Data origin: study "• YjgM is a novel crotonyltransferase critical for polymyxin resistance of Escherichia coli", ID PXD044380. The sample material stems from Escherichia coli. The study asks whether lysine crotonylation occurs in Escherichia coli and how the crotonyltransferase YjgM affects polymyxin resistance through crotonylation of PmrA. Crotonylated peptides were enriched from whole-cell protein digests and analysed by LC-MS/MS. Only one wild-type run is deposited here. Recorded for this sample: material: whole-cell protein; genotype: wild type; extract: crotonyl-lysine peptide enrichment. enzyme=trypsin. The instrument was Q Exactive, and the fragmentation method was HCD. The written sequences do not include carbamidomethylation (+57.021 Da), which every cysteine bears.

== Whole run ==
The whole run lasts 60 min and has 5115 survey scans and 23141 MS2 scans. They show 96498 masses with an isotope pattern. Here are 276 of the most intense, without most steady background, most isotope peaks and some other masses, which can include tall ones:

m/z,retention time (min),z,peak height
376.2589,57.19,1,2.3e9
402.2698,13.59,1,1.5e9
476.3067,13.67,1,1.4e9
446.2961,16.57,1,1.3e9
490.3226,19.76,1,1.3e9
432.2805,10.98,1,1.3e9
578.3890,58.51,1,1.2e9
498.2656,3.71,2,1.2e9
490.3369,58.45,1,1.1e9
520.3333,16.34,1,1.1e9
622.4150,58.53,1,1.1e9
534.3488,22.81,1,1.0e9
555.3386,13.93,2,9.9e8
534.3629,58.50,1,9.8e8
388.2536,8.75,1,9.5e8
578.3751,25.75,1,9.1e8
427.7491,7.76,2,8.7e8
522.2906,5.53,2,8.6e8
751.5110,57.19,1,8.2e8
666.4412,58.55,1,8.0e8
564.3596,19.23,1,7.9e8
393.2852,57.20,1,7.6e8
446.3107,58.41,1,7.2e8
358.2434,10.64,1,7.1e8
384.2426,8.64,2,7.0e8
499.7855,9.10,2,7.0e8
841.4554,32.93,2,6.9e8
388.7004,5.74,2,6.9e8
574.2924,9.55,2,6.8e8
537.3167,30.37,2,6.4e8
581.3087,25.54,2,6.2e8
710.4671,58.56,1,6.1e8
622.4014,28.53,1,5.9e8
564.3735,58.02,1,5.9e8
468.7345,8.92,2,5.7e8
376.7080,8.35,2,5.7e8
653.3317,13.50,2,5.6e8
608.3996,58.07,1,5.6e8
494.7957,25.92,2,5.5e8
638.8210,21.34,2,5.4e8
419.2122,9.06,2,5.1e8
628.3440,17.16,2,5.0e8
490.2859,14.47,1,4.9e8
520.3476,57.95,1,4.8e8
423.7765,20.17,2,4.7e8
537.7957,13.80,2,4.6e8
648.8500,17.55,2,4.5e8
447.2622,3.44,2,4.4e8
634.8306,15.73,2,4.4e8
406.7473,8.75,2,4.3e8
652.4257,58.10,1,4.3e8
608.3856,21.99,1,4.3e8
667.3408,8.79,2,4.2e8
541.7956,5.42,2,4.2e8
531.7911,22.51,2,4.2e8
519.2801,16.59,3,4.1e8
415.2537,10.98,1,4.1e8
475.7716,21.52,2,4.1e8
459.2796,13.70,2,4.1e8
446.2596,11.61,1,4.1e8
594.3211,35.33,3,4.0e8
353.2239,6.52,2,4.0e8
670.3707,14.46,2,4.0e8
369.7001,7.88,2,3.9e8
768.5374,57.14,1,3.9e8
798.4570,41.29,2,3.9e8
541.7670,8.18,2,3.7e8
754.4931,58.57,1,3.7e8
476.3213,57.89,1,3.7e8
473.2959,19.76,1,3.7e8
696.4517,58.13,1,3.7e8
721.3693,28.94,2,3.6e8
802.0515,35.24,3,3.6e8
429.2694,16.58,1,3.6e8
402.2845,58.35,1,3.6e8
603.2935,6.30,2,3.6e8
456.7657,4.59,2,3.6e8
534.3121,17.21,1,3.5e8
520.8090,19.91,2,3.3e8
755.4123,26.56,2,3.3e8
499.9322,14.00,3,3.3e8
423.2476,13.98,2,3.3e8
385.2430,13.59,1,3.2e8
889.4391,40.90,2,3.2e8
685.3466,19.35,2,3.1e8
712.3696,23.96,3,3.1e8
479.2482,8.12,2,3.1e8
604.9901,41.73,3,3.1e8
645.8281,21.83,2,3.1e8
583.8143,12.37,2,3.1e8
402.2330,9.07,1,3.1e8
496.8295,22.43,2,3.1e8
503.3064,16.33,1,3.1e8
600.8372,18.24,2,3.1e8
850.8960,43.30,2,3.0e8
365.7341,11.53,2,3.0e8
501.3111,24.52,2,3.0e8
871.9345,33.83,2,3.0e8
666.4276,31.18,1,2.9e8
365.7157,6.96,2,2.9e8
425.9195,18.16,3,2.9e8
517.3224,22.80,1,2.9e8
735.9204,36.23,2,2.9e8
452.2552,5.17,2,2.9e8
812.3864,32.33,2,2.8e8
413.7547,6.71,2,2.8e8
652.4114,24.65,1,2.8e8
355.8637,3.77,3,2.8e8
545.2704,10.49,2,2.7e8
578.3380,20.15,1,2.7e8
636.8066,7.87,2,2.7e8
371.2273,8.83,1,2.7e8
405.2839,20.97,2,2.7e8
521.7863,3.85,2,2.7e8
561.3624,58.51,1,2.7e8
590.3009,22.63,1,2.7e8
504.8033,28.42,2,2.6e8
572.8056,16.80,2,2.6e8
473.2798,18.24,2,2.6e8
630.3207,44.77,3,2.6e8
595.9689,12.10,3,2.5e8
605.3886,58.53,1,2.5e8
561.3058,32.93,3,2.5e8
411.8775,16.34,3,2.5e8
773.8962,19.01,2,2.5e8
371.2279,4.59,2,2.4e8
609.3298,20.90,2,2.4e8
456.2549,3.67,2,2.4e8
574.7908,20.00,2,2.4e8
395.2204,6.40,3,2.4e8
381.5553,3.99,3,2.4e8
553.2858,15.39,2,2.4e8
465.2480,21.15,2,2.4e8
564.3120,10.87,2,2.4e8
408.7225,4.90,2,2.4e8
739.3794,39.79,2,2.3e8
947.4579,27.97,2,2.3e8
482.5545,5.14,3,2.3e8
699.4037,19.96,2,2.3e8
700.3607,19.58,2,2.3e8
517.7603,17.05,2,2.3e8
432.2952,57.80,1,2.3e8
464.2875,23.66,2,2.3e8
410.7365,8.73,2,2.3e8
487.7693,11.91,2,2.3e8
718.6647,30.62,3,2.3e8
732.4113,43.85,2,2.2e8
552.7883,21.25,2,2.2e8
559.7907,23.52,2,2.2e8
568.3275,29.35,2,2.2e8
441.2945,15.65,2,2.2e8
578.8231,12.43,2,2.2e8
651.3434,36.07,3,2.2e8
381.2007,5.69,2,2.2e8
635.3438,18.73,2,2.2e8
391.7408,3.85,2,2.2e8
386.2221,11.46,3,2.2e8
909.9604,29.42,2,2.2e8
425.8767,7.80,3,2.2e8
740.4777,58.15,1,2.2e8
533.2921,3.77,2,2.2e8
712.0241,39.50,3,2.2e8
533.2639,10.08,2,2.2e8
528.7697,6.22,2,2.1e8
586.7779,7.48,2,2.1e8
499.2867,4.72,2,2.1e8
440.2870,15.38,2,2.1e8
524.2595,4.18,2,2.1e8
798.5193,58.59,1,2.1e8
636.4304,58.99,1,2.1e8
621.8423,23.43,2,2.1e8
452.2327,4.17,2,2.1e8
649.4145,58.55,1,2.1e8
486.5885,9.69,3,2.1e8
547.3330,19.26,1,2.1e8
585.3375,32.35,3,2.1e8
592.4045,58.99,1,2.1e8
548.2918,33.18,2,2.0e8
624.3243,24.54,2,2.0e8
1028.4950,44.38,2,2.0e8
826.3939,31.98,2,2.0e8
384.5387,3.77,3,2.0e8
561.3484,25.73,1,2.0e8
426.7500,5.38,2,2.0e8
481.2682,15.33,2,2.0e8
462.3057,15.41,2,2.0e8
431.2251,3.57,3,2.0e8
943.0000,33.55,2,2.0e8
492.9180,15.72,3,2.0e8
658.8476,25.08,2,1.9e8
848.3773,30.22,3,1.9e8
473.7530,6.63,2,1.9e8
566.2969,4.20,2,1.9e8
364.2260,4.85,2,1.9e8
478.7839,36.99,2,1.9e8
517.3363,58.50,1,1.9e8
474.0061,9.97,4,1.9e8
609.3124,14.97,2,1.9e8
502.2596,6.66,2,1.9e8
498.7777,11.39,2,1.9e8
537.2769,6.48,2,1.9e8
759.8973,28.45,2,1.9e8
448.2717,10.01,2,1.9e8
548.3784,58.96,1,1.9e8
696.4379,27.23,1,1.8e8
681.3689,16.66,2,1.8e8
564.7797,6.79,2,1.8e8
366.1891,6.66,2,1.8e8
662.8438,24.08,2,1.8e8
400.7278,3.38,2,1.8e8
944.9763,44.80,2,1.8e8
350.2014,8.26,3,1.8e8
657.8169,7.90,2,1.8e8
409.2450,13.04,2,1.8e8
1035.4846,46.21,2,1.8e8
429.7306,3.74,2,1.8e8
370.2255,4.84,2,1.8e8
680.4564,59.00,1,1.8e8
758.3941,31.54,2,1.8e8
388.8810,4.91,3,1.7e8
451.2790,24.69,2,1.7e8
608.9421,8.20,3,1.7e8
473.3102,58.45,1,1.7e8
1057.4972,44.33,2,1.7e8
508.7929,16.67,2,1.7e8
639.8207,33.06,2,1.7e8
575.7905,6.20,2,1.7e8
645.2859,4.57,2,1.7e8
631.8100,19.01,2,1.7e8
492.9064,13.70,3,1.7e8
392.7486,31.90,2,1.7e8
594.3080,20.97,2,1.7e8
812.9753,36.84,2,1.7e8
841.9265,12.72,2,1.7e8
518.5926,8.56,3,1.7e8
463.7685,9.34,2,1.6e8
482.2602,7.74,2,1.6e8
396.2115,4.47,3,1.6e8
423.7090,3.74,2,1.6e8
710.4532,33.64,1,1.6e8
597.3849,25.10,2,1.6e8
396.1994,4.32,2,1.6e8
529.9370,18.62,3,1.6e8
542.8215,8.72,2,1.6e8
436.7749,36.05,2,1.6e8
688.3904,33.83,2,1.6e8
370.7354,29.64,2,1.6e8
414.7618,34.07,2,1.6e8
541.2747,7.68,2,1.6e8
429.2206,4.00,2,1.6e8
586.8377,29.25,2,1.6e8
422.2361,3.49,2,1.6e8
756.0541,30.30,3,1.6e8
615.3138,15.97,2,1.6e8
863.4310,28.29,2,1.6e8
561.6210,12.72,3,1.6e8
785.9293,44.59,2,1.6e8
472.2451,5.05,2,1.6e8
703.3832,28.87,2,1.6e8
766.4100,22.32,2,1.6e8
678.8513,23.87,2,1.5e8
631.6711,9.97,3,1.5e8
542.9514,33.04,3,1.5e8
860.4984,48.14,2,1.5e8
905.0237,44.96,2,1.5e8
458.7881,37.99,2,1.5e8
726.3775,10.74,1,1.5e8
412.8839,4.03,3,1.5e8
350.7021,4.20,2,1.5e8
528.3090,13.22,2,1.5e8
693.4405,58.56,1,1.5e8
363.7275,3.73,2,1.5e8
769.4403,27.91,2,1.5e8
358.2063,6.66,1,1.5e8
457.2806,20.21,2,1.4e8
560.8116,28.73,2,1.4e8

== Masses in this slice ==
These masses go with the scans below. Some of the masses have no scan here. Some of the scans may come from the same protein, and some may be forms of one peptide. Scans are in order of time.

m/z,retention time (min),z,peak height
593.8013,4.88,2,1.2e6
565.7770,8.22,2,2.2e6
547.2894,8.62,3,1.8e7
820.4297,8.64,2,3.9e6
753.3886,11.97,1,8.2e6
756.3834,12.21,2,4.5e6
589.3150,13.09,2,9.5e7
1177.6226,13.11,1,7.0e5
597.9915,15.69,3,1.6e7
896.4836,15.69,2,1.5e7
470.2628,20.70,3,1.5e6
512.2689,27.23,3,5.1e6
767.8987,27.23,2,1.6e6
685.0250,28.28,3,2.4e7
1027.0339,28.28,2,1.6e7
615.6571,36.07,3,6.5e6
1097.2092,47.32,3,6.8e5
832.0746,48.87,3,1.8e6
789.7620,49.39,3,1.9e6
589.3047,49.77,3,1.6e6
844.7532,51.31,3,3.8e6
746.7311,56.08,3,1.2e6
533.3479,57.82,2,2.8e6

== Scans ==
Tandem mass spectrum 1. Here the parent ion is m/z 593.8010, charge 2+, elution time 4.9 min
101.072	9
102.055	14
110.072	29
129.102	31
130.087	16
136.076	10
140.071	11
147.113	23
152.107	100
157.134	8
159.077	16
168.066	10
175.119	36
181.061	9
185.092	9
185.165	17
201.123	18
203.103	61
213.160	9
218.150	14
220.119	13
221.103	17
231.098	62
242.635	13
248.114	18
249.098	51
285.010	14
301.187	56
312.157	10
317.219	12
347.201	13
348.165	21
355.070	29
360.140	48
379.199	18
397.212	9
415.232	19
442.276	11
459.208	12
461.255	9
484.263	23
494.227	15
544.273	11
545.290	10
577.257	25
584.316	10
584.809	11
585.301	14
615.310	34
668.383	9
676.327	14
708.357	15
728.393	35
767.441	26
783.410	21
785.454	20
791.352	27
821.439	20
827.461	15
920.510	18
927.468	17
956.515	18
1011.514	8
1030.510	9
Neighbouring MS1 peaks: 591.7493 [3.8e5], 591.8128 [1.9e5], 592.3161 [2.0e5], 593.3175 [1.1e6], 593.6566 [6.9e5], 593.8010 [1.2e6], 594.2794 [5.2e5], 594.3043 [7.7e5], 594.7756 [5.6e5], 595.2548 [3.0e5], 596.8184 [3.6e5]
Assigned peaks: immonium E (102.055); y1-H2O (129.102); y1-NH3 (130.087); y1 (147.113); a2 (203.103); b2 (231.098); y3 (301.187); b3 (360.140); y4 (415.232); b4 (459.208); y5 (544.273); y6 (615.310); y7 (728.393); y8 (827.461)
Peptide: TEEVIAENPGK
Assignment confidence: 0.99
Other possibilities: none found
Source protein: 6-phosphogluconate dehydrogenase, decarboxylating (gnd, P00350)

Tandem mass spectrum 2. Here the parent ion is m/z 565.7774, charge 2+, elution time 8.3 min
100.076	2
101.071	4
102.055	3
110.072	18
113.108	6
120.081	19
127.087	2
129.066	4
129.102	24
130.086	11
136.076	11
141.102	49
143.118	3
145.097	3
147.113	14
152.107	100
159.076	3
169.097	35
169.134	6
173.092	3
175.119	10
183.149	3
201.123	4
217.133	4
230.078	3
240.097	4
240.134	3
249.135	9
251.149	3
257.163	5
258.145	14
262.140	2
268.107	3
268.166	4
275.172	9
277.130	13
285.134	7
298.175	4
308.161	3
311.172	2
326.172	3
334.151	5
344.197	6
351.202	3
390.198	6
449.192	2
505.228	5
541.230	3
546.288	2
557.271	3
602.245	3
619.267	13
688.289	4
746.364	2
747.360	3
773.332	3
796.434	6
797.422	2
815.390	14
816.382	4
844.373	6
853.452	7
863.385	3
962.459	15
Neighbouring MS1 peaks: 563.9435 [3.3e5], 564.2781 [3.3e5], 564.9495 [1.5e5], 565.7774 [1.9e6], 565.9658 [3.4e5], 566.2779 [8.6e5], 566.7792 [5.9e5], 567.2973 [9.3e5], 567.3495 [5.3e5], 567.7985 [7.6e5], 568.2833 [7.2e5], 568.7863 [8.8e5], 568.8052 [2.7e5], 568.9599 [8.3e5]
Assigned peaks: immonium E (102.055); y1-H2O (129.102); y1-NH3 (130.086); y1 (147.113); y2 (262.140); y4 (505.228); p-NH3++ (557.271); y5-H2O (602.245); y6 (816.382)
Peptide: KWK(+68.03)DNEDK
Assignment confidence: 0.50
Other possibilities: K(+68.03)WKDNEDK (confidence 0.15)
Too few site-determining ions to place the modification firmly.
Source protein: RutC family protein YoaB (Z2852, A0A0H3JKG3), if the peptide is right

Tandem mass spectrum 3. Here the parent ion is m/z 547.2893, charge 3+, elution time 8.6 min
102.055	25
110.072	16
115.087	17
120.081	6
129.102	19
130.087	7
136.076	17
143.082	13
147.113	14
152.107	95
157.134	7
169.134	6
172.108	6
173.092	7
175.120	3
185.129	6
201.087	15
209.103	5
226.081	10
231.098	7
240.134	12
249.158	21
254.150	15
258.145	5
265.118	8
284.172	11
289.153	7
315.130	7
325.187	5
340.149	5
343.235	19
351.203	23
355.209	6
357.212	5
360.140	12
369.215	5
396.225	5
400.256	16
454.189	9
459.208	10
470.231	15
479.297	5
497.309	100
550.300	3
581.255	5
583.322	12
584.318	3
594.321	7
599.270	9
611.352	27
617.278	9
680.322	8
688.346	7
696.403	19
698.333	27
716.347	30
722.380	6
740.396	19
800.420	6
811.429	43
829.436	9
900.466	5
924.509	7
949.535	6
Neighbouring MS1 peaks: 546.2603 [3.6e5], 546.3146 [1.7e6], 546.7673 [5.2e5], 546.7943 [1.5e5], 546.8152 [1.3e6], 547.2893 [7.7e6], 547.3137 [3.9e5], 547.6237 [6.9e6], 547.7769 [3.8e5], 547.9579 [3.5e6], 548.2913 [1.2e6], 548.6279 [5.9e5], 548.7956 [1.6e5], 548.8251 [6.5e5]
Assigned peaks: a1 (102.055); y1-H2O (129.102); y1-NH3 (130.087); y1 (147.113); int(IA-CO) (157.134); int(AE-CO) (173.092); int(IA) (185.129); int(AE) (201.087); int(TE) (231.098); b2-H2O (240.134); y4++ (249.158); int(GK(+68.03)) (254.150); b2 (258.145); int(AEN) (315.130); y2 (343.235); int(PGK(+68.03)) (351.203); int(TEE) (360.140); y3 (400.256); int(TEEV) (459.208); y4-H2O (479.297); y4 (497.309); y5-NH3 (594.321); b5-H2O (599.270); y5 (611.352); b5 (617.278); b6-H2O (698.333); b6 (716.347); y6-H2O (722.380); y6 (740.396); y7 (811.429); b7 (829.436); b8 (900.466); y8 (924.509)
Peptide: EKTEEVIAENPGK(+68.03)K
Assignment confidence: 0.99
Other possibilities: none found
Source protein: 6-phosphogluconate dehydrogenase, decarboxylating (gnd, P00350)

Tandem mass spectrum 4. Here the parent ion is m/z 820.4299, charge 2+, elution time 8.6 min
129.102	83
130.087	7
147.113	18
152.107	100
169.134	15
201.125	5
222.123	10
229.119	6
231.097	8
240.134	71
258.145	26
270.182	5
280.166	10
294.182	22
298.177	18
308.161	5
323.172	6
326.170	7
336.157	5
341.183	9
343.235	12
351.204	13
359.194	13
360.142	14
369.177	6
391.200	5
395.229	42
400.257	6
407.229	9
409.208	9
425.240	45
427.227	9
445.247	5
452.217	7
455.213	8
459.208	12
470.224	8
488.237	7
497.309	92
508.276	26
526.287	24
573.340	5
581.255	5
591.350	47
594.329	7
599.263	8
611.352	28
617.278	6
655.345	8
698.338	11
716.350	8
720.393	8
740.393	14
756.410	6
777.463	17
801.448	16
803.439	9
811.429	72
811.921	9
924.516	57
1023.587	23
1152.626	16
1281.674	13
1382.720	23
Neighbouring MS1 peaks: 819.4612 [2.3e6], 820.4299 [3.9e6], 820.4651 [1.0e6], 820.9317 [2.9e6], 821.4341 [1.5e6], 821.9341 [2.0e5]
Same neutral mass as scan 3, at another charge and at about the same time. Recurring here: that scan's y1, y2, y3, y4, y5, y6, y7 and y8.
Assigned peaks: y1-H2O (129.102); y1-NH3 (130.087); y1 (147.113); int(EV-CO) (201.125); int(EV) (229.119); int(TE) (231.097); b2-H2O (240.134); b2 (258.145); b3-H2O (341.183); y2 (343.235); int(PGK(+68.03)) (351.204); b3 (359.194); int(TEE) (360.142); y3 (400.257); int(TEEV) (459.208); b4-H2O (470.224); b4 (488.237); y4 (497.309); y5-NH3 (594.329); b5-H2O (599.263); y5 (611.352); b5 (617.278); b6-H2O (698.338); b6 (716.350); y6 (740.393); y7 (811.429); p-NH3++ (811.921); y8 (924.516); y9 (1023.587); y10 (1152.626); y11 (1281.674); y12 (1382.720)
Peptide: EKTEEVIAENPGK(+68.03)K
Assignment confidence: 0.99
Other possibilities: none found
Source protein: 6-phosphogluconate dehydrogenase, decarboxylating (gnd, P00350)

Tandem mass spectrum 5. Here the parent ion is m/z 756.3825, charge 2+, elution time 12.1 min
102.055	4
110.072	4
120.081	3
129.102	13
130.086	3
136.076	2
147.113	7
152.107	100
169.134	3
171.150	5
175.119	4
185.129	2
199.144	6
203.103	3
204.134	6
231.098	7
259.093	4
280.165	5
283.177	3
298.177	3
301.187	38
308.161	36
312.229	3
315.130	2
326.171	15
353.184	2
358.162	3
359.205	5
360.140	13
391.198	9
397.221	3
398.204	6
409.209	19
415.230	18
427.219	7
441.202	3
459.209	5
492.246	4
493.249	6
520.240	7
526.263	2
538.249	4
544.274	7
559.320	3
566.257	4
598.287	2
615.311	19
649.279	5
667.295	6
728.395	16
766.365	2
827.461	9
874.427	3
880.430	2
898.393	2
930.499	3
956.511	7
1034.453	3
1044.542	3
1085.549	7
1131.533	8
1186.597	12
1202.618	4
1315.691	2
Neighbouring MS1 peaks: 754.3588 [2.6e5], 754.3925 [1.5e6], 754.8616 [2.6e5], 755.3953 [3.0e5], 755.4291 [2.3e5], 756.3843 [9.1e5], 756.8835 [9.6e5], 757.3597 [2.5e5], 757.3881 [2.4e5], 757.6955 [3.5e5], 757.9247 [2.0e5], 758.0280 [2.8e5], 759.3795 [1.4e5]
Against scan 1, the neutral mass is about 325.16 Da heavier. Recurring here: that scan's y1, y3, y4, y5, y6, y7 and y8.
Assigned peaks: a1 (102.055); y1-H2O (129.102); y1-NH3 (130.086); y1 (147.113); int(IA) (185.129); int(TE-CO) (203.103); y2 (204.134); int(TE) (231.098); int(EE) (259.093); y3-H2O (283.177); a2 (298.177); y3 (301.187); y6++ (308.161); int(AEN) (315.130); b2 (326.171); int(EEV) (358.162); int(TEE) (360.140); y4-H2O (397.221); y4-NH3 (398.204); b3-H2O (409.209); y4 (415.230); b3 (427.219); int(TEEV) (459.209); y5-H2O (526.263); b4-H2O (538.249); y5 (544.274); y6-NH3 (598.287); y6 (615.311); b5-H2O (667.295); y7 (728.395); b6-H2O (766.365); y8 (827.461); b7-NH3 (880.430); y9 (956.511); y10 (1085.549); y11 (1186.597)
Peptide: EK(+68.03)TEEVIAENPGK
Assignment confidence: 0.99
Other possibilities: none found
Source protein: 6-phosphogluconate dehydrogenase, decarboxylating (gnd, P00350)

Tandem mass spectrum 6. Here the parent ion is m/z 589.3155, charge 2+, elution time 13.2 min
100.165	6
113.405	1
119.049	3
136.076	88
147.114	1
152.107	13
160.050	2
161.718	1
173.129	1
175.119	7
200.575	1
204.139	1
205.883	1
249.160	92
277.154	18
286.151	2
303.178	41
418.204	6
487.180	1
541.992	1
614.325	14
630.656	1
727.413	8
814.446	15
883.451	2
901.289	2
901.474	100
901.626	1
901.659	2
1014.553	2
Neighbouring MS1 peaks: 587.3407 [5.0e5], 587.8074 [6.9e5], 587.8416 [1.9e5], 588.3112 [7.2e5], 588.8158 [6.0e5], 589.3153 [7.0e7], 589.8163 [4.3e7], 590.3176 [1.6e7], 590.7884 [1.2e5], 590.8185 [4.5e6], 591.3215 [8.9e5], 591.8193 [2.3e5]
Assigned peaks: immonium Y (136.076); y1 (175.119); a2 (249.160); b2 (277.154); y2-NH3 (286.151); y2 (303.178); y3 (418.204); y4 (614.325); y5 (727.413); y6 (814.446); y7 (901.474); y8 (1014.553)
Peptide: YISSLK(+68.03)DQR
Assignment confidence: 0.99
Other possibilities: none found
Source protein: 6-phosphogluconate dehydrogenase, decarboxylating (gnd, P00350)

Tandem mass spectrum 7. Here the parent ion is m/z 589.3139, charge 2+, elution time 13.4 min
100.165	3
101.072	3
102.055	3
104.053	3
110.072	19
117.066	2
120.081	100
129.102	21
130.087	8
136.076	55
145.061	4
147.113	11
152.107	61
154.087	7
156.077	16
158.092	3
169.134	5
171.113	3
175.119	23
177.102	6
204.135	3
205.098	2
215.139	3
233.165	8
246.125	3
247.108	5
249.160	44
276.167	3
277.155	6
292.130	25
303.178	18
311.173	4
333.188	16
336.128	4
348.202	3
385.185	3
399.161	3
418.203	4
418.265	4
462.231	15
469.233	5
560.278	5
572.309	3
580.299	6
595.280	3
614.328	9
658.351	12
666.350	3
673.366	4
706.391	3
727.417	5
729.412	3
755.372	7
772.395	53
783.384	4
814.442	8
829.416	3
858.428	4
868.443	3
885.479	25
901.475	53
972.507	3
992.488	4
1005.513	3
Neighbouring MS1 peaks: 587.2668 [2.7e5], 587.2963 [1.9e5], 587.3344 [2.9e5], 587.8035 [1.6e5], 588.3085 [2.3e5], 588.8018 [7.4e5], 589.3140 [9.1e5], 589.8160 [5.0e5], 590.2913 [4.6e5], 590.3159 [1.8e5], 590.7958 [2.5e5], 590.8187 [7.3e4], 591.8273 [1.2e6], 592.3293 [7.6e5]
Same precursor as scan 6 and at about the same time. Shared peaks include that scan's b2, y1, y2, y3, y4, y5, y6 and y7.
Assigned peaks: immonium Q (101.072); immonium Y (136.076); y1-NH3 (158.092); y1 (175.119); a2 (249.160); b2 (277.155); y2 (303.178); y3 (418.203); y4 (614.328); y5 (727.417); y6 (814.442); b7-NH3 (858.428); y7 (901.475)
Peptide: YISSLK(+68.03)DQR
Assignment confidence: 0.99
Other possibilities: none found
Source protein: 6-phosphogluconate dehydrogenase, decarboxylating (gnd, P00350)

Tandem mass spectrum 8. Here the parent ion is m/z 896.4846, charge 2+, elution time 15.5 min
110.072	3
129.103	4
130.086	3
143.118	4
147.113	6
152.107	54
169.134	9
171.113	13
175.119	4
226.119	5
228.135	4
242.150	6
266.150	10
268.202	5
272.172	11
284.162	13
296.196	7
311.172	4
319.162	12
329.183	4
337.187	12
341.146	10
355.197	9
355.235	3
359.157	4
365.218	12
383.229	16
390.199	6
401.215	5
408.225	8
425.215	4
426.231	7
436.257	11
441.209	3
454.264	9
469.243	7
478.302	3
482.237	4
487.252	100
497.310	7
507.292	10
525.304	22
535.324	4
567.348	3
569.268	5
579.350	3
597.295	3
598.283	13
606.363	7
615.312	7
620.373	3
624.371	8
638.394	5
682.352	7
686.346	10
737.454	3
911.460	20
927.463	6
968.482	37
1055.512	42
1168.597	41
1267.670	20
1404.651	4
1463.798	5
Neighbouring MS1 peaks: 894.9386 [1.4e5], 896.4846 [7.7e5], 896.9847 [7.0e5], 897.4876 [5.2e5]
Assigned peaks: y1-H2O (129.103); y1-NH3 (130.086); a2 (143.118); y1 (147.113); b2 (171.113); int(PQ) (226.119); b3 (242.150); int(SK(+68.03)-H2O) (266.150); int(K(+68.03)V-CO) (268.202); int(SK(+68.03)) (284.162); int(K(+68.03)V) (296.196); b4-H2O (311.172); y3 (319.162); b4 (329.183); int(ASK(+68.03)-H2O) (337.187); int(PAGD) (341.146); int(ASK(+68.03)) (355.197); int(SK(+68.03)V-H2O) (365.218); int(SK(+68.03)V) (383.229); y4 (390.199); int(PQAQ) (425.215); int(ASK(+68.03)V) (454.264); y5-H2O (469.243); y5 (487.252); a5 (497.310); b5-H2O (507.292); b5 (525.304); y6-H2O (597.295); y6-NH3 (598.283); b6-H2O (606.363); y6 (615.312); b6 (624.371); y7 (686.346); b7 (737.454); y9 (911.460); y10 (968.482); y11 (1055.512); y12 (1168.597); y13 (1267.670); y14 (1463.798)
Peptide: VAASK(+68.03)VLSGPQAQPAGDK
Assignment confidence: 0.99
Other possibilities: none found
Source protein: 6-phosphogluconate dehydrogenase, decarboxylating (gnd, P00350)

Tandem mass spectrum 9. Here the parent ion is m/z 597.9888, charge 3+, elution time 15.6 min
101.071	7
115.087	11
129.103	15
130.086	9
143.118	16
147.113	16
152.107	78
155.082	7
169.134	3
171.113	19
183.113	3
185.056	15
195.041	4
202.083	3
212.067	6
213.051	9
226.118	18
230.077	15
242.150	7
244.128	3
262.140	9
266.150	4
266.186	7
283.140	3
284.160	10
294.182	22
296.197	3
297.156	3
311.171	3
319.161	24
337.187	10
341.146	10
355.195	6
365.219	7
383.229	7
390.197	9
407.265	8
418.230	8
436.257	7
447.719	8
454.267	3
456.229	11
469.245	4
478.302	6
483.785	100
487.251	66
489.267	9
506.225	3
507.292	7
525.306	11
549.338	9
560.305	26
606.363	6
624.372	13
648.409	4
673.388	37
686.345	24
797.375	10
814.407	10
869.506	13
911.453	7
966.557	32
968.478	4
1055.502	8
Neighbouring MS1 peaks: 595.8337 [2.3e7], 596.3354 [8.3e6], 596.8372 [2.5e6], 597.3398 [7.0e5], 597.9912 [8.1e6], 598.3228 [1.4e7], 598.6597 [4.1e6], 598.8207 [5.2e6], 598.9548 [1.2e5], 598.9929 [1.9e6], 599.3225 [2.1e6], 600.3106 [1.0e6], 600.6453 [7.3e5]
Same neutral mass as scan 8, in a different charge state and at about the same time. Shared peaks include scan 8's y1, y3, y4, y5, y7, y9, y10 and y11.
Assigned peaks: immonium Q (101.071); y1-H2O (129.103); y1-NH3 (130.086); a2 (143.118); y1 (147.113); b2 (171.113); int(PAG) (226.118); b3 (242.150); y5++ (244.128); y2 (262.140); int(GPQ) (283.140); int(PQA) (297.156); b4-H2O (311.171); y3 (319.161); int(ASK(+68.03)-H2O) (337.187); int(PAGD) (341.146); int(ASK(+68.03)) (355.195); int(SK(+68.03)V-H2O) (365.219); int(SK(+68.03)V) (383.229); y4 (390.197); y9-NH3++ (447.719); int(ASK(+68.03)V) (454.267); y9++ (456.229); y5-H2O (469.245); y5 (487.251); b5-H2O (507.292); b5 (525.306); b6-H2O (606.363); b6 (624.372); y7 (686.345); y8-NH3 (797.375); y8 (814.407); y9 (911.453); y10 (968.478); y11 (1055.502)
Peptide: VAASK(+68.03)VLSGPQAQPAGDK
Assignment confidence: 0.99
Other possibilities: none found
Source protein: 6-phosphogluconate dehydrogenase, decarboxylating (gnd, P00350)

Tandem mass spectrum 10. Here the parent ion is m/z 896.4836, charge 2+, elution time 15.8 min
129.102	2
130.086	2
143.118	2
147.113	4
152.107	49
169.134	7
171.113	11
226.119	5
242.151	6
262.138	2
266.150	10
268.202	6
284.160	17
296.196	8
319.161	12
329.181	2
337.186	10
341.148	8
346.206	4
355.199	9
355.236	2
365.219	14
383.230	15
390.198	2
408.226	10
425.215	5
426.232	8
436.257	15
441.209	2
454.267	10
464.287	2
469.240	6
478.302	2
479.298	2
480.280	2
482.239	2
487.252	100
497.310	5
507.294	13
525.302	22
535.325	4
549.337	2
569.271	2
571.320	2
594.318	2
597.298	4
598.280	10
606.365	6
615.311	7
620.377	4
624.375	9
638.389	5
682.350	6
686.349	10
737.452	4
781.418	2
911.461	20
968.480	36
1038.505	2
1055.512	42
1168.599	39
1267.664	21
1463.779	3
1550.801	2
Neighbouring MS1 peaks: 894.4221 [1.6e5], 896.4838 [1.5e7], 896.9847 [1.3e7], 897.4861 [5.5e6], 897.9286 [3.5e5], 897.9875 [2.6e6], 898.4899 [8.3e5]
The same precursor as scan 8 and at about the same time. Shared peaks include that scan's y6, y7, y9, y10, y11, y12, y13 and y14.
Assigned peaks: y1-H2O (129.102); y1-NH3 (130.086); a2 (143.118); y1 (147.113); b2 (171.113); int(PQ) (226.119); b3 (242.151); y2 (262.138); int(SK(+68.03)-H2O) (266.150); int(K(+68.03)V-CO) (268.202); int(SK(+68.03)) (284.160); int(K(+68.03)V) (296.196); y3 (319.161); b4 (329.181); int(ASK(+68.03)-H2O) (337.186); int(PAGD) (341.148); int(ASK(+68.03)) (355.199); int(SK(+68.03)V-H2O) (365.219); int(SK(+68.03)V) (383.230); y4 (390.198); int(PQAQ) (425.215); int(AASK(+68.03)) (426.232); int(ASK(+68.03)V) (454.267); y5-H2O (469.240); y5 (487.252); a5 (497.310); b5-H2O (507.294); b5 (525.302); y6-H2O (597.298); y6-NH3 (598.280); b6-H2O (606.365); y6 (615.311); b6 (624.375); y7 (686.349); b7 (737.452); y9 (911.461); y10 (968.480); y11 (1055.512); y12 (1168.599); y13 (1267.664); y14 (1463.779); y15 (1550.801)
Peptide: VAASK(+68.03)VLSGPQAQPAGDK
Assignment confidence: 0.99
Other possibilities: none found
Source protein: 6-phosphogluconate dehydrogenase, decarboxylating (gnd, P00350)

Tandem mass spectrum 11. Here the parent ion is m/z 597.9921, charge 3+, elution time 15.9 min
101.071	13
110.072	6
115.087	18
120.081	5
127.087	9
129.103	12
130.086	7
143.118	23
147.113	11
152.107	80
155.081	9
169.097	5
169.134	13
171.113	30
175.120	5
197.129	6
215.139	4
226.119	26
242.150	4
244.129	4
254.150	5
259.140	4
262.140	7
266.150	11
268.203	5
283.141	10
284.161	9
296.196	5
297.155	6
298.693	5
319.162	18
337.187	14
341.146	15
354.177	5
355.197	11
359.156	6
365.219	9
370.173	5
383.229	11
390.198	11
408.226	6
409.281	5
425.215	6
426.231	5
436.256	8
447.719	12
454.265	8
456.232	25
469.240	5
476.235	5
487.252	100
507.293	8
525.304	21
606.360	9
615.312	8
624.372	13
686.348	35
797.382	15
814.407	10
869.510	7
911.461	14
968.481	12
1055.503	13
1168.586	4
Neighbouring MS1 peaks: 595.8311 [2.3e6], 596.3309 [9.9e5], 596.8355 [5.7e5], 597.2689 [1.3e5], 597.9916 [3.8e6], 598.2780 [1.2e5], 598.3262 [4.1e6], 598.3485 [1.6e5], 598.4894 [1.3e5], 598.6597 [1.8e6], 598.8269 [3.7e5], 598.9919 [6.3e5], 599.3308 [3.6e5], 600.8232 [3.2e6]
The same neutral mass as scan 8, in a different charge state and at about the same time. The peaks in common include that scan's y4, y5, y6, y7, y9, y10, y11 and y12.
Assigned peaks: immonium Q (101.071); int(GP-CO) (127.087); y1-H2O (129.103); y1-NH3 (130.086); a2 (143.118); y1 (147.113); int(GP) (155.081); int(PA) (169.097); b2 (171.113); int(PQ) (226.119); b3 (242.150); y5++ (244.129); b5-H2O++ (254.150); y2 (262.140); int(SK(+68.03)-H2O) (266.150); int(K(+68.03)V-CO) (268.203); int(GPQ) (283.141); int(SK(+68.03)) (284.161); int(K(+68.03)V) (296.196); int(PQA) (297.155); y3 (319.162); int(ASK(+68.03)-H2O) (337.187); int(PAGD) (341.146); int(GPQA) (354.177); int(ASK(+68.03)) (355.197); int(SK(+68.03)V-H2O) (365.219); int(SGPQ) (370.173); int(SK(+68.03)V) (383.229); y4 (390.198); int(K(+68.03)VL) (409.281); int(PQAQ) (425.215); y9-NH3++ (447.719); int(ASK(+68.03)V) (454.265); y9++ (456.232); y5-H2O (469.240); y10-NH3++ (476.235); y5 (487.252); b5-H2O (507.293); b5 (525.304); b6-H2O (606.360); y6 (615.312); b6 (624.372); y7 (686.348); y8-NH3 (797.382); y8 (814.407); y9 (911.461); y10 (968.481); y11 (1055.503); y12 (1168.586)
Peptide: VAASK(+68.03)VLSGPQAQPAGDK
Assignment confidence: 0.99
Other possibilities: none found
Source protein: 6-phosphogluconate dehydrogenase, decarboxylating (gnd, P00350)

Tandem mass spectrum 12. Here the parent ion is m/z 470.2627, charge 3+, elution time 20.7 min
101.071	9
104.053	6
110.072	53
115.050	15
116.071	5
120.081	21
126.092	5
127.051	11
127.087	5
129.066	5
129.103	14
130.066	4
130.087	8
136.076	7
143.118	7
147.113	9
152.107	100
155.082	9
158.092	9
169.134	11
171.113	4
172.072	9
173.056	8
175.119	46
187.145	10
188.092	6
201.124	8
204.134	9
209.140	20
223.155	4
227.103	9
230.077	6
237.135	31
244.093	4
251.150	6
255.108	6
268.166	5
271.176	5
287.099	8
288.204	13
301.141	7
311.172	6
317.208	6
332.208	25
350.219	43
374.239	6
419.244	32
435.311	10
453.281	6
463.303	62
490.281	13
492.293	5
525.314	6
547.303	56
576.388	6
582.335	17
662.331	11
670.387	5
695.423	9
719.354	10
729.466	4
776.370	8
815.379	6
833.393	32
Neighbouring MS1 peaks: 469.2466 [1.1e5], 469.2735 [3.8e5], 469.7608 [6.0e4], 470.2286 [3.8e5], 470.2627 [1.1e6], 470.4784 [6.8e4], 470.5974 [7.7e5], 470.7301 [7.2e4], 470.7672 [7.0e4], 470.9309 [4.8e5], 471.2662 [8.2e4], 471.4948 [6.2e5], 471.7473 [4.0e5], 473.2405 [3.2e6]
Assigned peaks: int(GA-CO) (101.071); immonium M (104.053); immonium H (110.072); int(GG) (115.050); int(GA) (129.066); int(IG-CO) (143.118); y1-NH3 (158.092); int(IG) (171.113); int(GGG) (172.072); int(GD) (173.056); y1 (175.119); a2 (209.140); int(GGD) (230.077); b2 (237.135); int(DGA) (244.093); y2-NH3 (271.176); int(GGGD) (287.099); y2 (288.204); b6++ (317.208); b3-H2O (332.208); b3 (350.219); y3 (419.244); a4 (435.311); b4 (463.303); y4 (490.281); y5 (547.303); b5 (576.388); y6 (662.331); y7 (719.354); y8 (776.370); y9-H2O (815.379); y9 (833.393)
Peptide: HVLIIGGGDGAMLR
Assignment confidence: 0.99
Other possibilities: none found
Source protein: Polyamine aminopropyltransferase (speE, P66834)

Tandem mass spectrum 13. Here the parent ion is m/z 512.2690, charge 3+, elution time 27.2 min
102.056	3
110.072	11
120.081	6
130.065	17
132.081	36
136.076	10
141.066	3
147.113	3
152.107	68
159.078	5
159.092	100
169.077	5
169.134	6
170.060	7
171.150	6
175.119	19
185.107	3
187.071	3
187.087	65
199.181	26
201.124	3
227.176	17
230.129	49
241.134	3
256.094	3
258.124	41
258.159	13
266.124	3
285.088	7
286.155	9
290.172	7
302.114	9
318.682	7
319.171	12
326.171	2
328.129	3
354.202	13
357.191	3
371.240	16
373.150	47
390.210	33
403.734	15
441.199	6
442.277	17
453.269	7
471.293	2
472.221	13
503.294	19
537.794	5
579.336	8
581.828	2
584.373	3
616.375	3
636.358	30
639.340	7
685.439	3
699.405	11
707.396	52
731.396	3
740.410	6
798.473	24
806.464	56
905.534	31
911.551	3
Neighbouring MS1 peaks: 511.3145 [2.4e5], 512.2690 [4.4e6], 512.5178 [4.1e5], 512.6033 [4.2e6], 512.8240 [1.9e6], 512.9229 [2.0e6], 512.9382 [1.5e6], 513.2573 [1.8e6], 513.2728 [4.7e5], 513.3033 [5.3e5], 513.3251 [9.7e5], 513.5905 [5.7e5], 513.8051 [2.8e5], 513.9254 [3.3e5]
Assigned peaks: immonium H (110.072); int(DA-CO) (159.078); immonium W (159.092); y1 (175.119); int(DA) (187.071); a2 (230.129); b2 (258.124); int(WV-CO) (258.159); int(AGH) (266.124); int(WV) (286.155); y5++ (290.172); int(WD) (302.114); y6++ (318.682); y7++ (354.202); int(AWV) (357.191); y3 (371.240); b3 (373.150); y8++ (403.734); y4 (442.277); y9++ (453.269); int(DAWV) (472.221); y10-NH3++ (537.794); y5 (579.336); y11++ (581.828); y6 (636.358); y12++ (639.340); y7 (707.396); y8 (806.464); y9 (905.534)
Peptide: AWDAWVVAGHAPVR
Assignment confidence: 0.99
Other possibilities: none found
Source protein: RutC family protein YoaB (Z2852, A0A0H3JKG3)

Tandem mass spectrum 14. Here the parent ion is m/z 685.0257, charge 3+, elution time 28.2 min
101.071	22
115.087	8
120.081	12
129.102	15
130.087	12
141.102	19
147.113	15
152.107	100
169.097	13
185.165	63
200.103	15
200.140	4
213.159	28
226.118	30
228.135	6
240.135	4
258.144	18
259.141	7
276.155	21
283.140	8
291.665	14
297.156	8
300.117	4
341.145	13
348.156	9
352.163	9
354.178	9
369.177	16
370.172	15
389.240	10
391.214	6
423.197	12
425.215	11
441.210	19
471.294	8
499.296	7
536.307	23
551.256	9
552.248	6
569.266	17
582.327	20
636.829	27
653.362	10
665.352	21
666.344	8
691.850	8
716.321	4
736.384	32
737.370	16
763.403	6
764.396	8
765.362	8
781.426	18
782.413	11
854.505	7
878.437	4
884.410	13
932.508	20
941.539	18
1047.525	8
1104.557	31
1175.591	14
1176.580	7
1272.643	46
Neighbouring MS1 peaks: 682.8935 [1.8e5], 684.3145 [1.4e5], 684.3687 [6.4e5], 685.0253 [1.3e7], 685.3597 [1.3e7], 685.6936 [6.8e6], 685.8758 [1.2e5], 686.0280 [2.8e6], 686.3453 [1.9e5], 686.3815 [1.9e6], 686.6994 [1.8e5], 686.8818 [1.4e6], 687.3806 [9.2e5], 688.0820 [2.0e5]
Assigned peaks: immonium Q (101.071); immonium F (120.081); y1-H2O (129.102); y1-NH3 (130.087); int(PA-CO) (141.102); y1 (147.113); int(PA) (169.097); a2 (185.165); int(QA) (200.103); b2 (213.159); int(PQ) (226.118); y2-H2O (258.144); y2 (276.155); int(GPQ) (283.140); int(PQA) (297.156); int(PAGD) (341.145); int(AEF) (348.156); int(GPQA) (354.178); int(GDK(+68.03)) (369.177); int(SGPQ) (370.172); y3 (389.240); int(PQAQ) (425.215); y4 (536.307); b6 (582.327); y11++ (636.829); b7 (653.362); y5 (665.352); y12-H2O++ (691.850); y6 (736.384); b8-H2O (763.403); b8-NH3 (764.396); b8 (781.426); y7 (932.508); y8 (1047.525); y9 (1104.557); y10 (1175.591); y11 (1272.643)
Peptide: VLSGPQAQPAGDK(+68.03)AEFIEK
Assignment confidence: 0.99
Other possibilities: none found
Source protein: 6-phosphogluconate dehydrogenase, decarboxylating (gnd, P00350)

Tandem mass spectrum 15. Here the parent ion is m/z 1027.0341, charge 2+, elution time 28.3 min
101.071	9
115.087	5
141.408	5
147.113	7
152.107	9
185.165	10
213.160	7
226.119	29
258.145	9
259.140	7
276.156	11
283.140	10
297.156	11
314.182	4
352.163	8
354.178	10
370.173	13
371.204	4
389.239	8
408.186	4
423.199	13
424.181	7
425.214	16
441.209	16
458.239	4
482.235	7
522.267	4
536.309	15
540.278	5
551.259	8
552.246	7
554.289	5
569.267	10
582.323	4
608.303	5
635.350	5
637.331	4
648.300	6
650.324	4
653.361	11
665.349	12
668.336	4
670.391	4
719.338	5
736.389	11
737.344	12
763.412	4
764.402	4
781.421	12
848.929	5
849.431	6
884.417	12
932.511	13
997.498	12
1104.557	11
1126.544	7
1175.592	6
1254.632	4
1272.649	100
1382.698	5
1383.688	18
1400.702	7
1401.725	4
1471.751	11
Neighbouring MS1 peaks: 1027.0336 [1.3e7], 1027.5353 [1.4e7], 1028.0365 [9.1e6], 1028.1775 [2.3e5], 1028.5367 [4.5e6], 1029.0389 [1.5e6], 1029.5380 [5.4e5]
Same neutral mass as scan 14, in a different charge state and at about the same time. Shared peaks include that scan's y3, y4, y5, y6, y7, y9, y10 and y11.
Assigned peaks: immonium Q (101.071); y1 (147.113); a2 (185.165); b2 (213.160); int(PQ) (226.119); y2-H2O (258.145); y2 (276.156); int(GPQ) (283.140); int(PQA) (297.156); int(GPQA) (354.178); int(SGPQ) (370.173); y3 (389.239); int(PQAQ) (425.214); int(PQAQP) (522.267); y4 (536.309); b6 (582.323); int(PAGDK(+68.03)A) (608.303); b7-H2O (635.350); b7 (653.361); y5 (665.349); y6 (736.389); b8-H2O (763.412); b8-NH3 (764.402); b8 (781.421); y15++ (848.929); y15++ iso1 (849.431); y7 (932.511); y9 (1104.557); y10 (1175.592); y11-H2O (1254.632); y11 (1272.649); y12-H2O (1382.698); y12-NH3 (1383.688); y12 (1400.702); y13 (1471.751)
Peptide: VLSGPQAQPAGDK(+68.03)AEFIEK
Assignment confidence: 0.99
Other possibilities: none found
Source protein: 6-phosphogluconate dehydrogenase, decarboxylating (gnd, P00350)

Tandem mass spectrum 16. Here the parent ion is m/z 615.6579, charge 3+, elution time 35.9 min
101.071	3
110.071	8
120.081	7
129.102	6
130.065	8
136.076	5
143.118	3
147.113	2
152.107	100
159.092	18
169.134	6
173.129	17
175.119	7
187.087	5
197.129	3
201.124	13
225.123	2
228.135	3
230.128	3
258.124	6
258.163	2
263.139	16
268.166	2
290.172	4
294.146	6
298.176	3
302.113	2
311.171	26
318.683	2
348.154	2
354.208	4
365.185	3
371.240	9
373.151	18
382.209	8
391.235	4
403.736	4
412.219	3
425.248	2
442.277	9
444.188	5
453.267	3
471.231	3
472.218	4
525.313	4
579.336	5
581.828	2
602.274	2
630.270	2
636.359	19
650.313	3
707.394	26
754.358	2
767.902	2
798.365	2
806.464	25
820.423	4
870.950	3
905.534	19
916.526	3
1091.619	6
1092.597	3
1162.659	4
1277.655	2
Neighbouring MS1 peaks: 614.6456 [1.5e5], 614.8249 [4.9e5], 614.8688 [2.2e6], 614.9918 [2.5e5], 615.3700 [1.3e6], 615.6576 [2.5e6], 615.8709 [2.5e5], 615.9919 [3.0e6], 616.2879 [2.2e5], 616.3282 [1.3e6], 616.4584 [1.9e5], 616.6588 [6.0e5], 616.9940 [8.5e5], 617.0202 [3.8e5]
Against scan 13, this peptide measures about 310.17 Da heavier. The peaks in common include scan 13's y6, y6++, y7, y8, y8++, y9, y9++ and y11++.
Assigned peaks: immonium H (110.071); immonium W (159.092); int(PV-CO) (169.134); y1 (175.119); int(PV) (197.129); int(VAG) (228.135); int(AW-CO) (230.128); int(AW) (258.124); int(K(+68.03)A) (268.166); y5++ (290.172); b2-NH3 (294.146); int(WD) (302.113); b2 (311.171); y6++ (318.683); b3-NH3 (365.185); y3 (371.240); int(AWD) (373.151); b3 (382.209); y8++ (403.736); y4-NH3 (425.248); y4 (442.277); int(AWDA) (444.188); y9++ (453.267); int(DAWV) (472.218); y5 (579.336); y11++ (581.828); y6 (636.359); y7 (707.394); b6 (754.358); y14++ (767.902); y8 (806.464); y9 (905.534); y10 (1091.619); y11 (1162.659)
Peptide: NK(+68.03)AWDAWVVAGHAPVR
Assignment confidence: 0.90
Other possibilities: none found
Source protein: RutC family protein YoaB (Z2852, A0A0H3JKG3)

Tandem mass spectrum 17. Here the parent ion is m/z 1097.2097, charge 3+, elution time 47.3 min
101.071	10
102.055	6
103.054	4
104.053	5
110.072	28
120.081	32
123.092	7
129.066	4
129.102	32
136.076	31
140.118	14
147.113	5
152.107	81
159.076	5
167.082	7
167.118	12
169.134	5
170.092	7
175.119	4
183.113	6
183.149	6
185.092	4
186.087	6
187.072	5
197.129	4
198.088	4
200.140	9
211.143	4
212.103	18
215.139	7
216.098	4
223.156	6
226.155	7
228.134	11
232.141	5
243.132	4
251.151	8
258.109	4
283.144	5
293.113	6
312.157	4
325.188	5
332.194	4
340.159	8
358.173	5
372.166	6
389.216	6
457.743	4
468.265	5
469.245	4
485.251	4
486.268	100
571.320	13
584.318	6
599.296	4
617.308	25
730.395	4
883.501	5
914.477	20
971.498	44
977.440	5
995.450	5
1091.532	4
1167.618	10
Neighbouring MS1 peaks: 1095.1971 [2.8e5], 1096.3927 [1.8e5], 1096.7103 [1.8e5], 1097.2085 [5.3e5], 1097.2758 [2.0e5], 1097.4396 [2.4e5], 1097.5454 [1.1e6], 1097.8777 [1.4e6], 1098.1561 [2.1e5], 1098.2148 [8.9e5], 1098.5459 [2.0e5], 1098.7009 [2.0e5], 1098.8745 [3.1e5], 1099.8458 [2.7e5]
Assigned peaks: immonium Q (101.071); a1 (102.055); immonium M (104.053); immonium F (120.081); int(GA) (129.066); y1-H2O (129.102); y1 (147.113); int(SA) (159.076); int(PS-H2O) (167.082); int(PS) (185.092); int(GQ) (186.087); int(EG) (187.072); int(GTG-H2O) (198.088); int(PGG) (212.103); a2 (215.139); int(GTG) (216.098); b2 (243.132); int(AEG) (258.109); b3-H2O (312.157); y3 (332.194); int(PGGQ) (340.159); y4 (389.216); y9++ (457.743); y5-NH3 (469.245); y5 (486.268); y11++ (584.318); y6 (617.308); y7 (730.395); y9 (914.477); y10 (971.498); b9-H2O (977.440); b9 (995.450); y11 (1167.618)
Peptide: ELSAEGFNFIGTGVSGGEEGALK(+68.03)GPSIMPGGQK
Assignment confidence: 0.90
Other possibilities: none found
Source protein: 6-phosphogluconate dehydrogenase, decarboxylating (gnd, P00350)

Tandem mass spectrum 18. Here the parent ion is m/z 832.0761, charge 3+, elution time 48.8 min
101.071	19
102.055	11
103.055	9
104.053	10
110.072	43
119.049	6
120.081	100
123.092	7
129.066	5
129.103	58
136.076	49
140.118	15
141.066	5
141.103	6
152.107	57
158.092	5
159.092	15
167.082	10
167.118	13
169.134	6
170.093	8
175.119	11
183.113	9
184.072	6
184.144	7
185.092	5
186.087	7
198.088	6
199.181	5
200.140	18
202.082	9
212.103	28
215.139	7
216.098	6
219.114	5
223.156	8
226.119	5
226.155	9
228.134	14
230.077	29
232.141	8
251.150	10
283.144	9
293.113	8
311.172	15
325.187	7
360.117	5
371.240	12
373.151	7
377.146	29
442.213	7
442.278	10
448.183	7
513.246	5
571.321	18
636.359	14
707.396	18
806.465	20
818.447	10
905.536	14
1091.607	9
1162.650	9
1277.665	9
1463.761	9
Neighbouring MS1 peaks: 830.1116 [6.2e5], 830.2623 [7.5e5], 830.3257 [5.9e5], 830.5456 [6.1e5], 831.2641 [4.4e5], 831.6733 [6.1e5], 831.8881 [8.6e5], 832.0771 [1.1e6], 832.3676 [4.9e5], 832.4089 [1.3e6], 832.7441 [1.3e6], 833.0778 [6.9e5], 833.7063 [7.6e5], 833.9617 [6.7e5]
Against scan 16, the neutral mass is about 649.25 Da heavier. Recurring here: that scan's y3, y4, y6, y7, y8, y9, y10 and y11.
Assigned peaks: int(AG-CO) (101.071); immonium M (104.053); immonium H (110.072); immonium F (120.081); int(AG) (129.066); y1-NH3 (158.092); immonium W (159.092); y1 (175.119); a2 (202.082); int(FA) (219.114); int(VAG) (228.134); b2 (230.077); int(NK(+68.03)) (311.172); b3-NH3 (360.117); y3 (371.240); int(AWD) (373.151); b3 (377.146); int(MNK(+68.03)) (442.213); y4 (442.278); b4 (448.183); int(AMNK(+68.03)) (513.246); y6 (636.359); y7 (707.396); y8 (806.465); y9 (905.536); y10 (1091.607); y11 (1162.650); y12 (1277.665); y13 (1463.761)
Peptide: NDFAAMNK(+68.03)AWDAWVVAGHAPVR
Assignment confidence: 0.99
Other possibilities: none found
Source protein: RutC family protein YoaB (Z2852, A0A0H3JKG3)

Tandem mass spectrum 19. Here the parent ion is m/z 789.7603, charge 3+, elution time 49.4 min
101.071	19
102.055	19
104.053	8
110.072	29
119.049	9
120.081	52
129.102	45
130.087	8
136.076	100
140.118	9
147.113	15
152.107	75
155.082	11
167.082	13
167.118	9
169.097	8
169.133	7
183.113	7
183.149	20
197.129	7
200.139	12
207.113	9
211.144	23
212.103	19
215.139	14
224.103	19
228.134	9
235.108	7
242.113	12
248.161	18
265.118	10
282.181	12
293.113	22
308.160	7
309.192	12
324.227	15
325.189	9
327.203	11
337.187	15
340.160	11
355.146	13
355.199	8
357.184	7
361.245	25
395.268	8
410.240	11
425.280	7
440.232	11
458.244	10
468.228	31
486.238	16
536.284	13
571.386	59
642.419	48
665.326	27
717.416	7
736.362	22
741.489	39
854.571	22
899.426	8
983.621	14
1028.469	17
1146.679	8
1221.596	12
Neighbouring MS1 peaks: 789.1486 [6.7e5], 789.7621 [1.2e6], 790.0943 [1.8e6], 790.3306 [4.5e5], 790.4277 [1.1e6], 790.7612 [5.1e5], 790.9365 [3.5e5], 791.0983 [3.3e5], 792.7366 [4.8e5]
Assigned peaks: immonium Q (101.071); immonium E (102.055); immonium M (104.053); y1-H2O (129.102); y1-NH3 (130.087); immonium Y (136.076); y1 (147.113); b2 (155.082); int(AP) (169.097); int(PI-CO) (183.149); int(LT-H2O) (197.129); int(AY-CO) (207.113); int(PI) (211.144); int(PGG) (212.103); int(LT) (215.139); b3-H2O (224.103); int(AY) (235.108); b3 (242.113); y2 (248.161); int(YE-CO) (265.118); int(API) (282.181); int(YE) (293.113); int(PIL) (324.227); int(QK(+68.03)) (325.189); a4 (327.203); b4-H2O (337.187); int(PGGQ) (340.160); b4 (355.199); y3 (361.245); int(APIL) (395.268); a5 (458.244); b5-H2O (468.228); b5 (486.238); int(PGGQK(+68.03)) (536.284); y5 (571.386); y6 (642.419); int(PGGQK(+68.03)E) (665.326); y7 (741.489); y8 (854.571); y9 (983.621); y10 (1146.679); b12 (1221.596)
Peptide: GPSIMPGGQK(+68.03)EAYELVAPILTK
Assignment confidence: 0.99
Other possibilities: none found
Source protein: 6-phosphogluconate dehydrogenase, decarboxylating (gnd, P00350)

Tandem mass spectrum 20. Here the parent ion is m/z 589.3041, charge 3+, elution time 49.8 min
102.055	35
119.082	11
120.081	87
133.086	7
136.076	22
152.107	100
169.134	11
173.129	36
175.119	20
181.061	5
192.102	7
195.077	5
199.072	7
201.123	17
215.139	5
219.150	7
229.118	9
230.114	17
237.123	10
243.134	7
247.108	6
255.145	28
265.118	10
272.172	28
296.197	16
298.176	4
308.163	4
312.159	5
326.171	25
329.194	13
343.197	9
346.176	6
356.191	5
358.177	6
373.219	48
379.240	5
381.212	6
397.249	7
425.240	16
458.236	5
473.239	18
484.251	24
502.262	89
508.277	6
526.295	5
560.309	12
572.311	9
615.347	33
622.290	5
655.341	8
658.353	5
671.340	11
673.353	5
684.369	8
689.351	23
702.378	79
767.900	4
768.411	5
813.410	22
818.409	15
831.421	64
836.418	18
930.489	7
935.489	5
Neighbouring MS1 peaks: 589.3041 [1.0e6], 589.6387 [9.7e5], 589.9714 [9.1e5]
Assigned peaks: immonium E (102.055); immonium F (120.081); immonium Y (136.076); int(TV-CO) (173.129); y1 (175.119); int(TV) (201.123); int(LE-CO) (215.139); int(VE) (229.118); a2 (237.123); int(LE) (243.134); b2-H2O (247.108); y2-NH3 (255.145); b2 (265.118); y2 (272.172); int(VK(+68.03)) (296.197); int(K(+68.03)E-CO) (298.176); int(K(+68.03)E-H2O) (308.163); int(K(+68.03)E) (326.171); b3-H2O (346.176); y3-NH3 (356.191); y3 (373.219); int(VK(+68.03)E) (425.240); int(K(+68.03)EF) (473.239); y4-H2O (484.251); y4 (502.262); b4 (560.309); int(VK(+68.03)EF) (572.311); y5 (615.347); b5-H2O (671.340); y6-H2O (684.369); b5 (689.351); y6 (702.378); y7-H2O (813.410); b6-H2O (818.409); y7 (831.421); b6 (836.418); y8 (930.489); b7 (935.489)
Peptide: YTVK(+68.03)EFVESLETPR
Assignment confidence: 0.90
Other possibilities: none found
Source protein: 6-phosphogluconate dehydrogenase, decarboxylating (gnd, P00350)

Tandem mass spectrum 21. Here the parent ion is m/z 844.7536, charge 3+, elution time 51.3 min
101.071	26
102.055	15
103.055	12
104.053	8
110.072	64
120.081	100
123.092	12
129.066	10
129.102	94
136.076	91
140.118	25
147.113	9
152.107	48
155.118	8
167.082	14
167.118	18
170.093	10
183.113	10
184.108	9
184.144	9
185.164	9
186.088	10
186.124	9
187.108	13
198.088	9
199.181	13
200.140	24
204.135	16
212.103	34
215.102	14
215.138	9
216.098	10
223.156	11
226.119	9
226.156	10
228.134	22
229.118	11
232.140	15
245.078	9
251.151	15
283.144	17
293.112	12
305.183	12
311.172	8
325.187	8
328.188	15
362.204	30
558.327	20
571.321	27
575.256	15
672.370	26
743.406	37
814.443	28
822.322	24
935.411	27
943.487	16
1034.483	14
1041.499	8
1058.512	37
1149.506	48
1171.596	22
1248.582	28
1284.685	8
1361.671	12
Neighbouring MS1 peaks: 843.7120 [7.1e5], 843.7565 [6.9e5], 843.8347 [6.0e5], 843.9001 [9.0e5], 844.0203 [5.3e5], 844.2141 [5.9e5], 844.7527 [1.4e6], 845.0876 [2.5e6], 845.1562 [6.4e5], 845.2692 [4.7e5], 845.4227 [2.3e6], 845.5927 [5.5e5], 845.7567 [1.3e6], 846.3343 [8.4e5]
Assigned peaks: immonium E (102.055); y1-H2O (129.102); immonium Y (136.076); y1 (147.113); int(AN) (186.088); y2-H2O (186.124); y2-NH3 (187.108); int(GTG-H2O) (198.088); y2 (204.135); int(VD) (215.102); int(GTG) (216.098); b2-H2O (226.119); int(LD) (229.118); int(DE) (245.078); y3 (305.183); int(NK(+68.03)) (311.172); int(LVD) (328.188); y4 (362.204); y5 (558.327); b10++ (575.256); y6 (672.370); y7 (743.406); y8 (814.443); b7 (822.322); b8 (935.411); y9 (943.487); b9 (1034.483); y10 (1058.512); b10 (1149.506); y11 (1171.596); b11 (1248.582); y12 (1284.685); b12 (1361.671)
Peptide: KDEDGNYLVDVILDEAANK(+68.03)GTGK
Assignment confidence: 0.99
Other possibilities: none found
Source protein: 6-phosphogluconate dehydrogenase, decarboxylating (gnd, P00350)

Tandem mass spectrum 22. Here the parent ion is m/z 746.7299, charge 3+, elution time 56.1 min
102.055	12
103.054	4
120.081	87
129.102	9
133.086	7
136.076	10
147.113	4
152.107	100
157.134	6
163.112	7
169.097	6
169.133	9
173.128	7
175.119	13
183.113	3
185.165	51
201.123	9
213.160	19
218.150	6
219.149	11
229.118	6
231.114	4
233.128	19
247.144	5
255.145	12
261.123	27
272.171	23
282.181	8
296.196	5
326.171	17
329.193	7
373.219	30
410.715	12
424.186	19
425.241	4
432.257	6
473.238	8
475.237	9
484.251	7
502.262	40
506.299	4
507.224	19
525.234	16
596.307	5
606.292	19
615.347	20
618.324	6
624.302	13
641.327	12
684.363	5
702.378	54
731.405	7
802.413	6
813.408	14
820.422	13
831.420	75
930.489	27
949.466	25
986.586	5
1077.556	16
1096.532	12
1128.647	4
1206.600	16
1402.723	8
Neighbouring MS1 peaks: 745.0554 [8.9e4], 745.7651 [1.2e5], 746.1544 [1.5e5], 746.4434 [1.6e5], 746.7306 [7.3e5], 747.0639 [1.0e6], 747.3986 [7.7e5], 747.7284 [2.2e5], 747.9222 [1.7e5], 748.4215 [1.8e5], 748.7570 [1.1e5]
Relative to scan 20, this peptide measures about 472.28 Da heavier. Shared peaks include that scan's y1, y2, y3, y4, y5, y6, y7 and y8.
Assigned peaks: immonium E (102.055); immonium F (120.081); immonium Y (136.076); int(TV-CO) (173.128); y1 (175.119); int(TV-H2O) (183.113); a2 (185.165); int(TV) (201.123); b2 (213.160); int(FV-CO) (219.149); int(VE) (229.118); int(PY-CO) (233.128); int(FV) (247.144); y2-NH3 (255.145); int(PY) (261.123); y2 (272.171); int(VK(+68.03)) (296.196); int(K(+68.03)E) (326.171); y3 (373.219); int(PYY) (424.186); int(VK(+68.03)E) (425.241); int(K(+68.03)EF) (473.238); y4-H2O (484.251); y4 (502.262); int(PYYT) (525.234); y5 (615.347); b5-H2O (618.324); int(PYYTV) (624.302); y6-H2O (684.363); y6 (702.378); y7-H2O (813.408); int(PYYTVK(+68.03)) (820.422); y7 (831.420); y8 (930.489); y9 (1077.556); y10 (1206.600); y11 (1402.723)
Peptide: LVPYYTVK(+68.03)EFVESLETPR
Assignment confidence: 0.99
Other possibilities: none found
Source protein: 6-phosphogluconate dehydrogenase, decarboxylating (gnd, P00350)

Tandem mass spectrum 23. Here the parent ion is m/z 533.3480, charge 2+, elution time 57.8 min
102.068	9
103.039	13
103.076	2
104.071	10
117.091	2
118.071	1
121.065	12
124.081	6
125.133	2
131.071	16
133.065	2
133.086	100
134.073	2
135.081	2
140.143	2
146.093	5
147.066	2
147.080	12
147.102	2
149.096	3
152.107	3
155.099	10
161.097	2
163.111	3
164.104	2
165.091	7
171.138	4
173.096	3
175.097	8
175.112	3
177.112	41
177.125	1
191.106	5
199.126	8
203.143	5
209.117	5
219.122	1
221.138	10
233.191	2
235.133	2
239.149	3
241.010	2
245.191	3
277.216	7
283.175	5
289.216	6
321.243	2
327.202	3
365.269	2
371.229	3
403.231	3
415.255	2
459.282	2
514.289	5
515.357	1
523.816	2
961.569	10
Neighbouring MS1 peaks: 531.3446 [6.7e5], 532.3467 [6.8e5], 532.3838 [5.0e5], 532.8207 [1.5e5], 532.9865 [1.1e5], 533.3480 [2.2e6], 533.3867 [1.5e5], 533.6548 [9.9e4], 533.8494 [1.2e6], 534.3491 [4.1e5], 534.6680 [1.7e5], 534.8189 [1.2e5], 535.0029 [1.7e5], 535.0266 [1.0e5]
Assigned peaks: no ion series assigned
Peptide: unknown

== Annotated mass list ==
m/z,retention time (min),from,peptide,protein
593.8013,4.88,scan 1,TEEVIAENPGK,gnd
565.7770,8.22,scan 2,KWK(+68.03)DNEDK (uncertain),"RutC family protein YoaB (A0A0H3JKG3), if the peptide is right"
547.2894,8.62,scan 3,EKTEEVIAENPGK(+68.03)K,gnd
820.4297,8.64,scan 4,EKTEEVIAENPGK(+68.03)K,gnd
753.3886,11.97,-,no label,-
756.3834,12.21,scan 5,EK(+68.03)TEEVIAENPGK,gnd
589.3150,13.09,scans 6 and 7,YISSLK(+68.03)DQR,gnd
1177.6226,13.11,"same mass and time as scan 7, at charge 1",YISSLK(+68.03)DQR,gnd
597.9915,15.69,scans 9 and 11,VAASK(+68.03)VLSGPQAQPAGDK,gnd
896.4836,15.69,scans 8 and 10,VAASK(+68.03)VLSGPQAQPAGDK,gnd
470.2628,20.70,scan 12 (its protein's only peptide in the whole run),HVLIIGGGDGAMLR,speE (rests on one peptide)
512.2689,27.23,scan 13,AWDAWVVAGHAPVR,RutC family protein YoaB (A0A0H3JKG3)
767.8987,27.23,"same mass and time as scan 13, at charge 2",AWDAWVVAGHAPVR,RutC family protein YoaB (A0A0H3JKG3)
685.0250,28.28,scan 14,VLSGPQAQPAGDK(+68.03)AEFIEK,gnd
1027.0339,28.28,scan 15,VLSGPQAQPAGDK(+68.03)AEFIEK,gnd
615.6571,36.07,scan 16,NK(+68.03)AWDAWVVAGHAPVR,RutC family protein YoaB (A0A0H3JKG3)
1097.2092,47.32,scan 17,ELSAEGFNFIGTGVSGGEEGALK(+68.03)GPSIMPGGQK,gnd
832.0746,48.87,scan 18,NDFAAMNK(+68.03)AWDAWVVAGHAPVR,RutC family protein YoaB (A0A0H3JKG3)
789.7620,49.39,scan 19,GPSIMPGGQK(+68.03)EAYELVAPILTK,gnd
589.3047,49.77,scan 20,YTVK(+68.03)EFVESLETPR,gnd
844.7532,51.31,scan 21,KDEDGNYLVDVILDEAANK(+68.03)GTGK,gnd
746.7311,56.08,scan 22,LVPYYTVK(+68.03)EFVESLETPR,gnd
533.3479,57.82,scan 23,no label,-

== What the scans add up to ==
- Scans 1, 3, 4, 5, 6, 7, 8, 9, 10, 11, 14, 15, 17, 19, 20, 21 and 22: 11 peptides of 6-phosphogluconate dehydrogenase, decarboxylating (gnd, P00350). These scans cover residues 37-68, 114-158, 242-264 and 288-320 of its 468 residues.
- Scans 13, 16 and 18: 3 peptides of RutC family protein YoaB (Z2852, A0A0H3JKG3). These scans cover residues 87-108 of its 130 residues. Scan 2 may belong here too.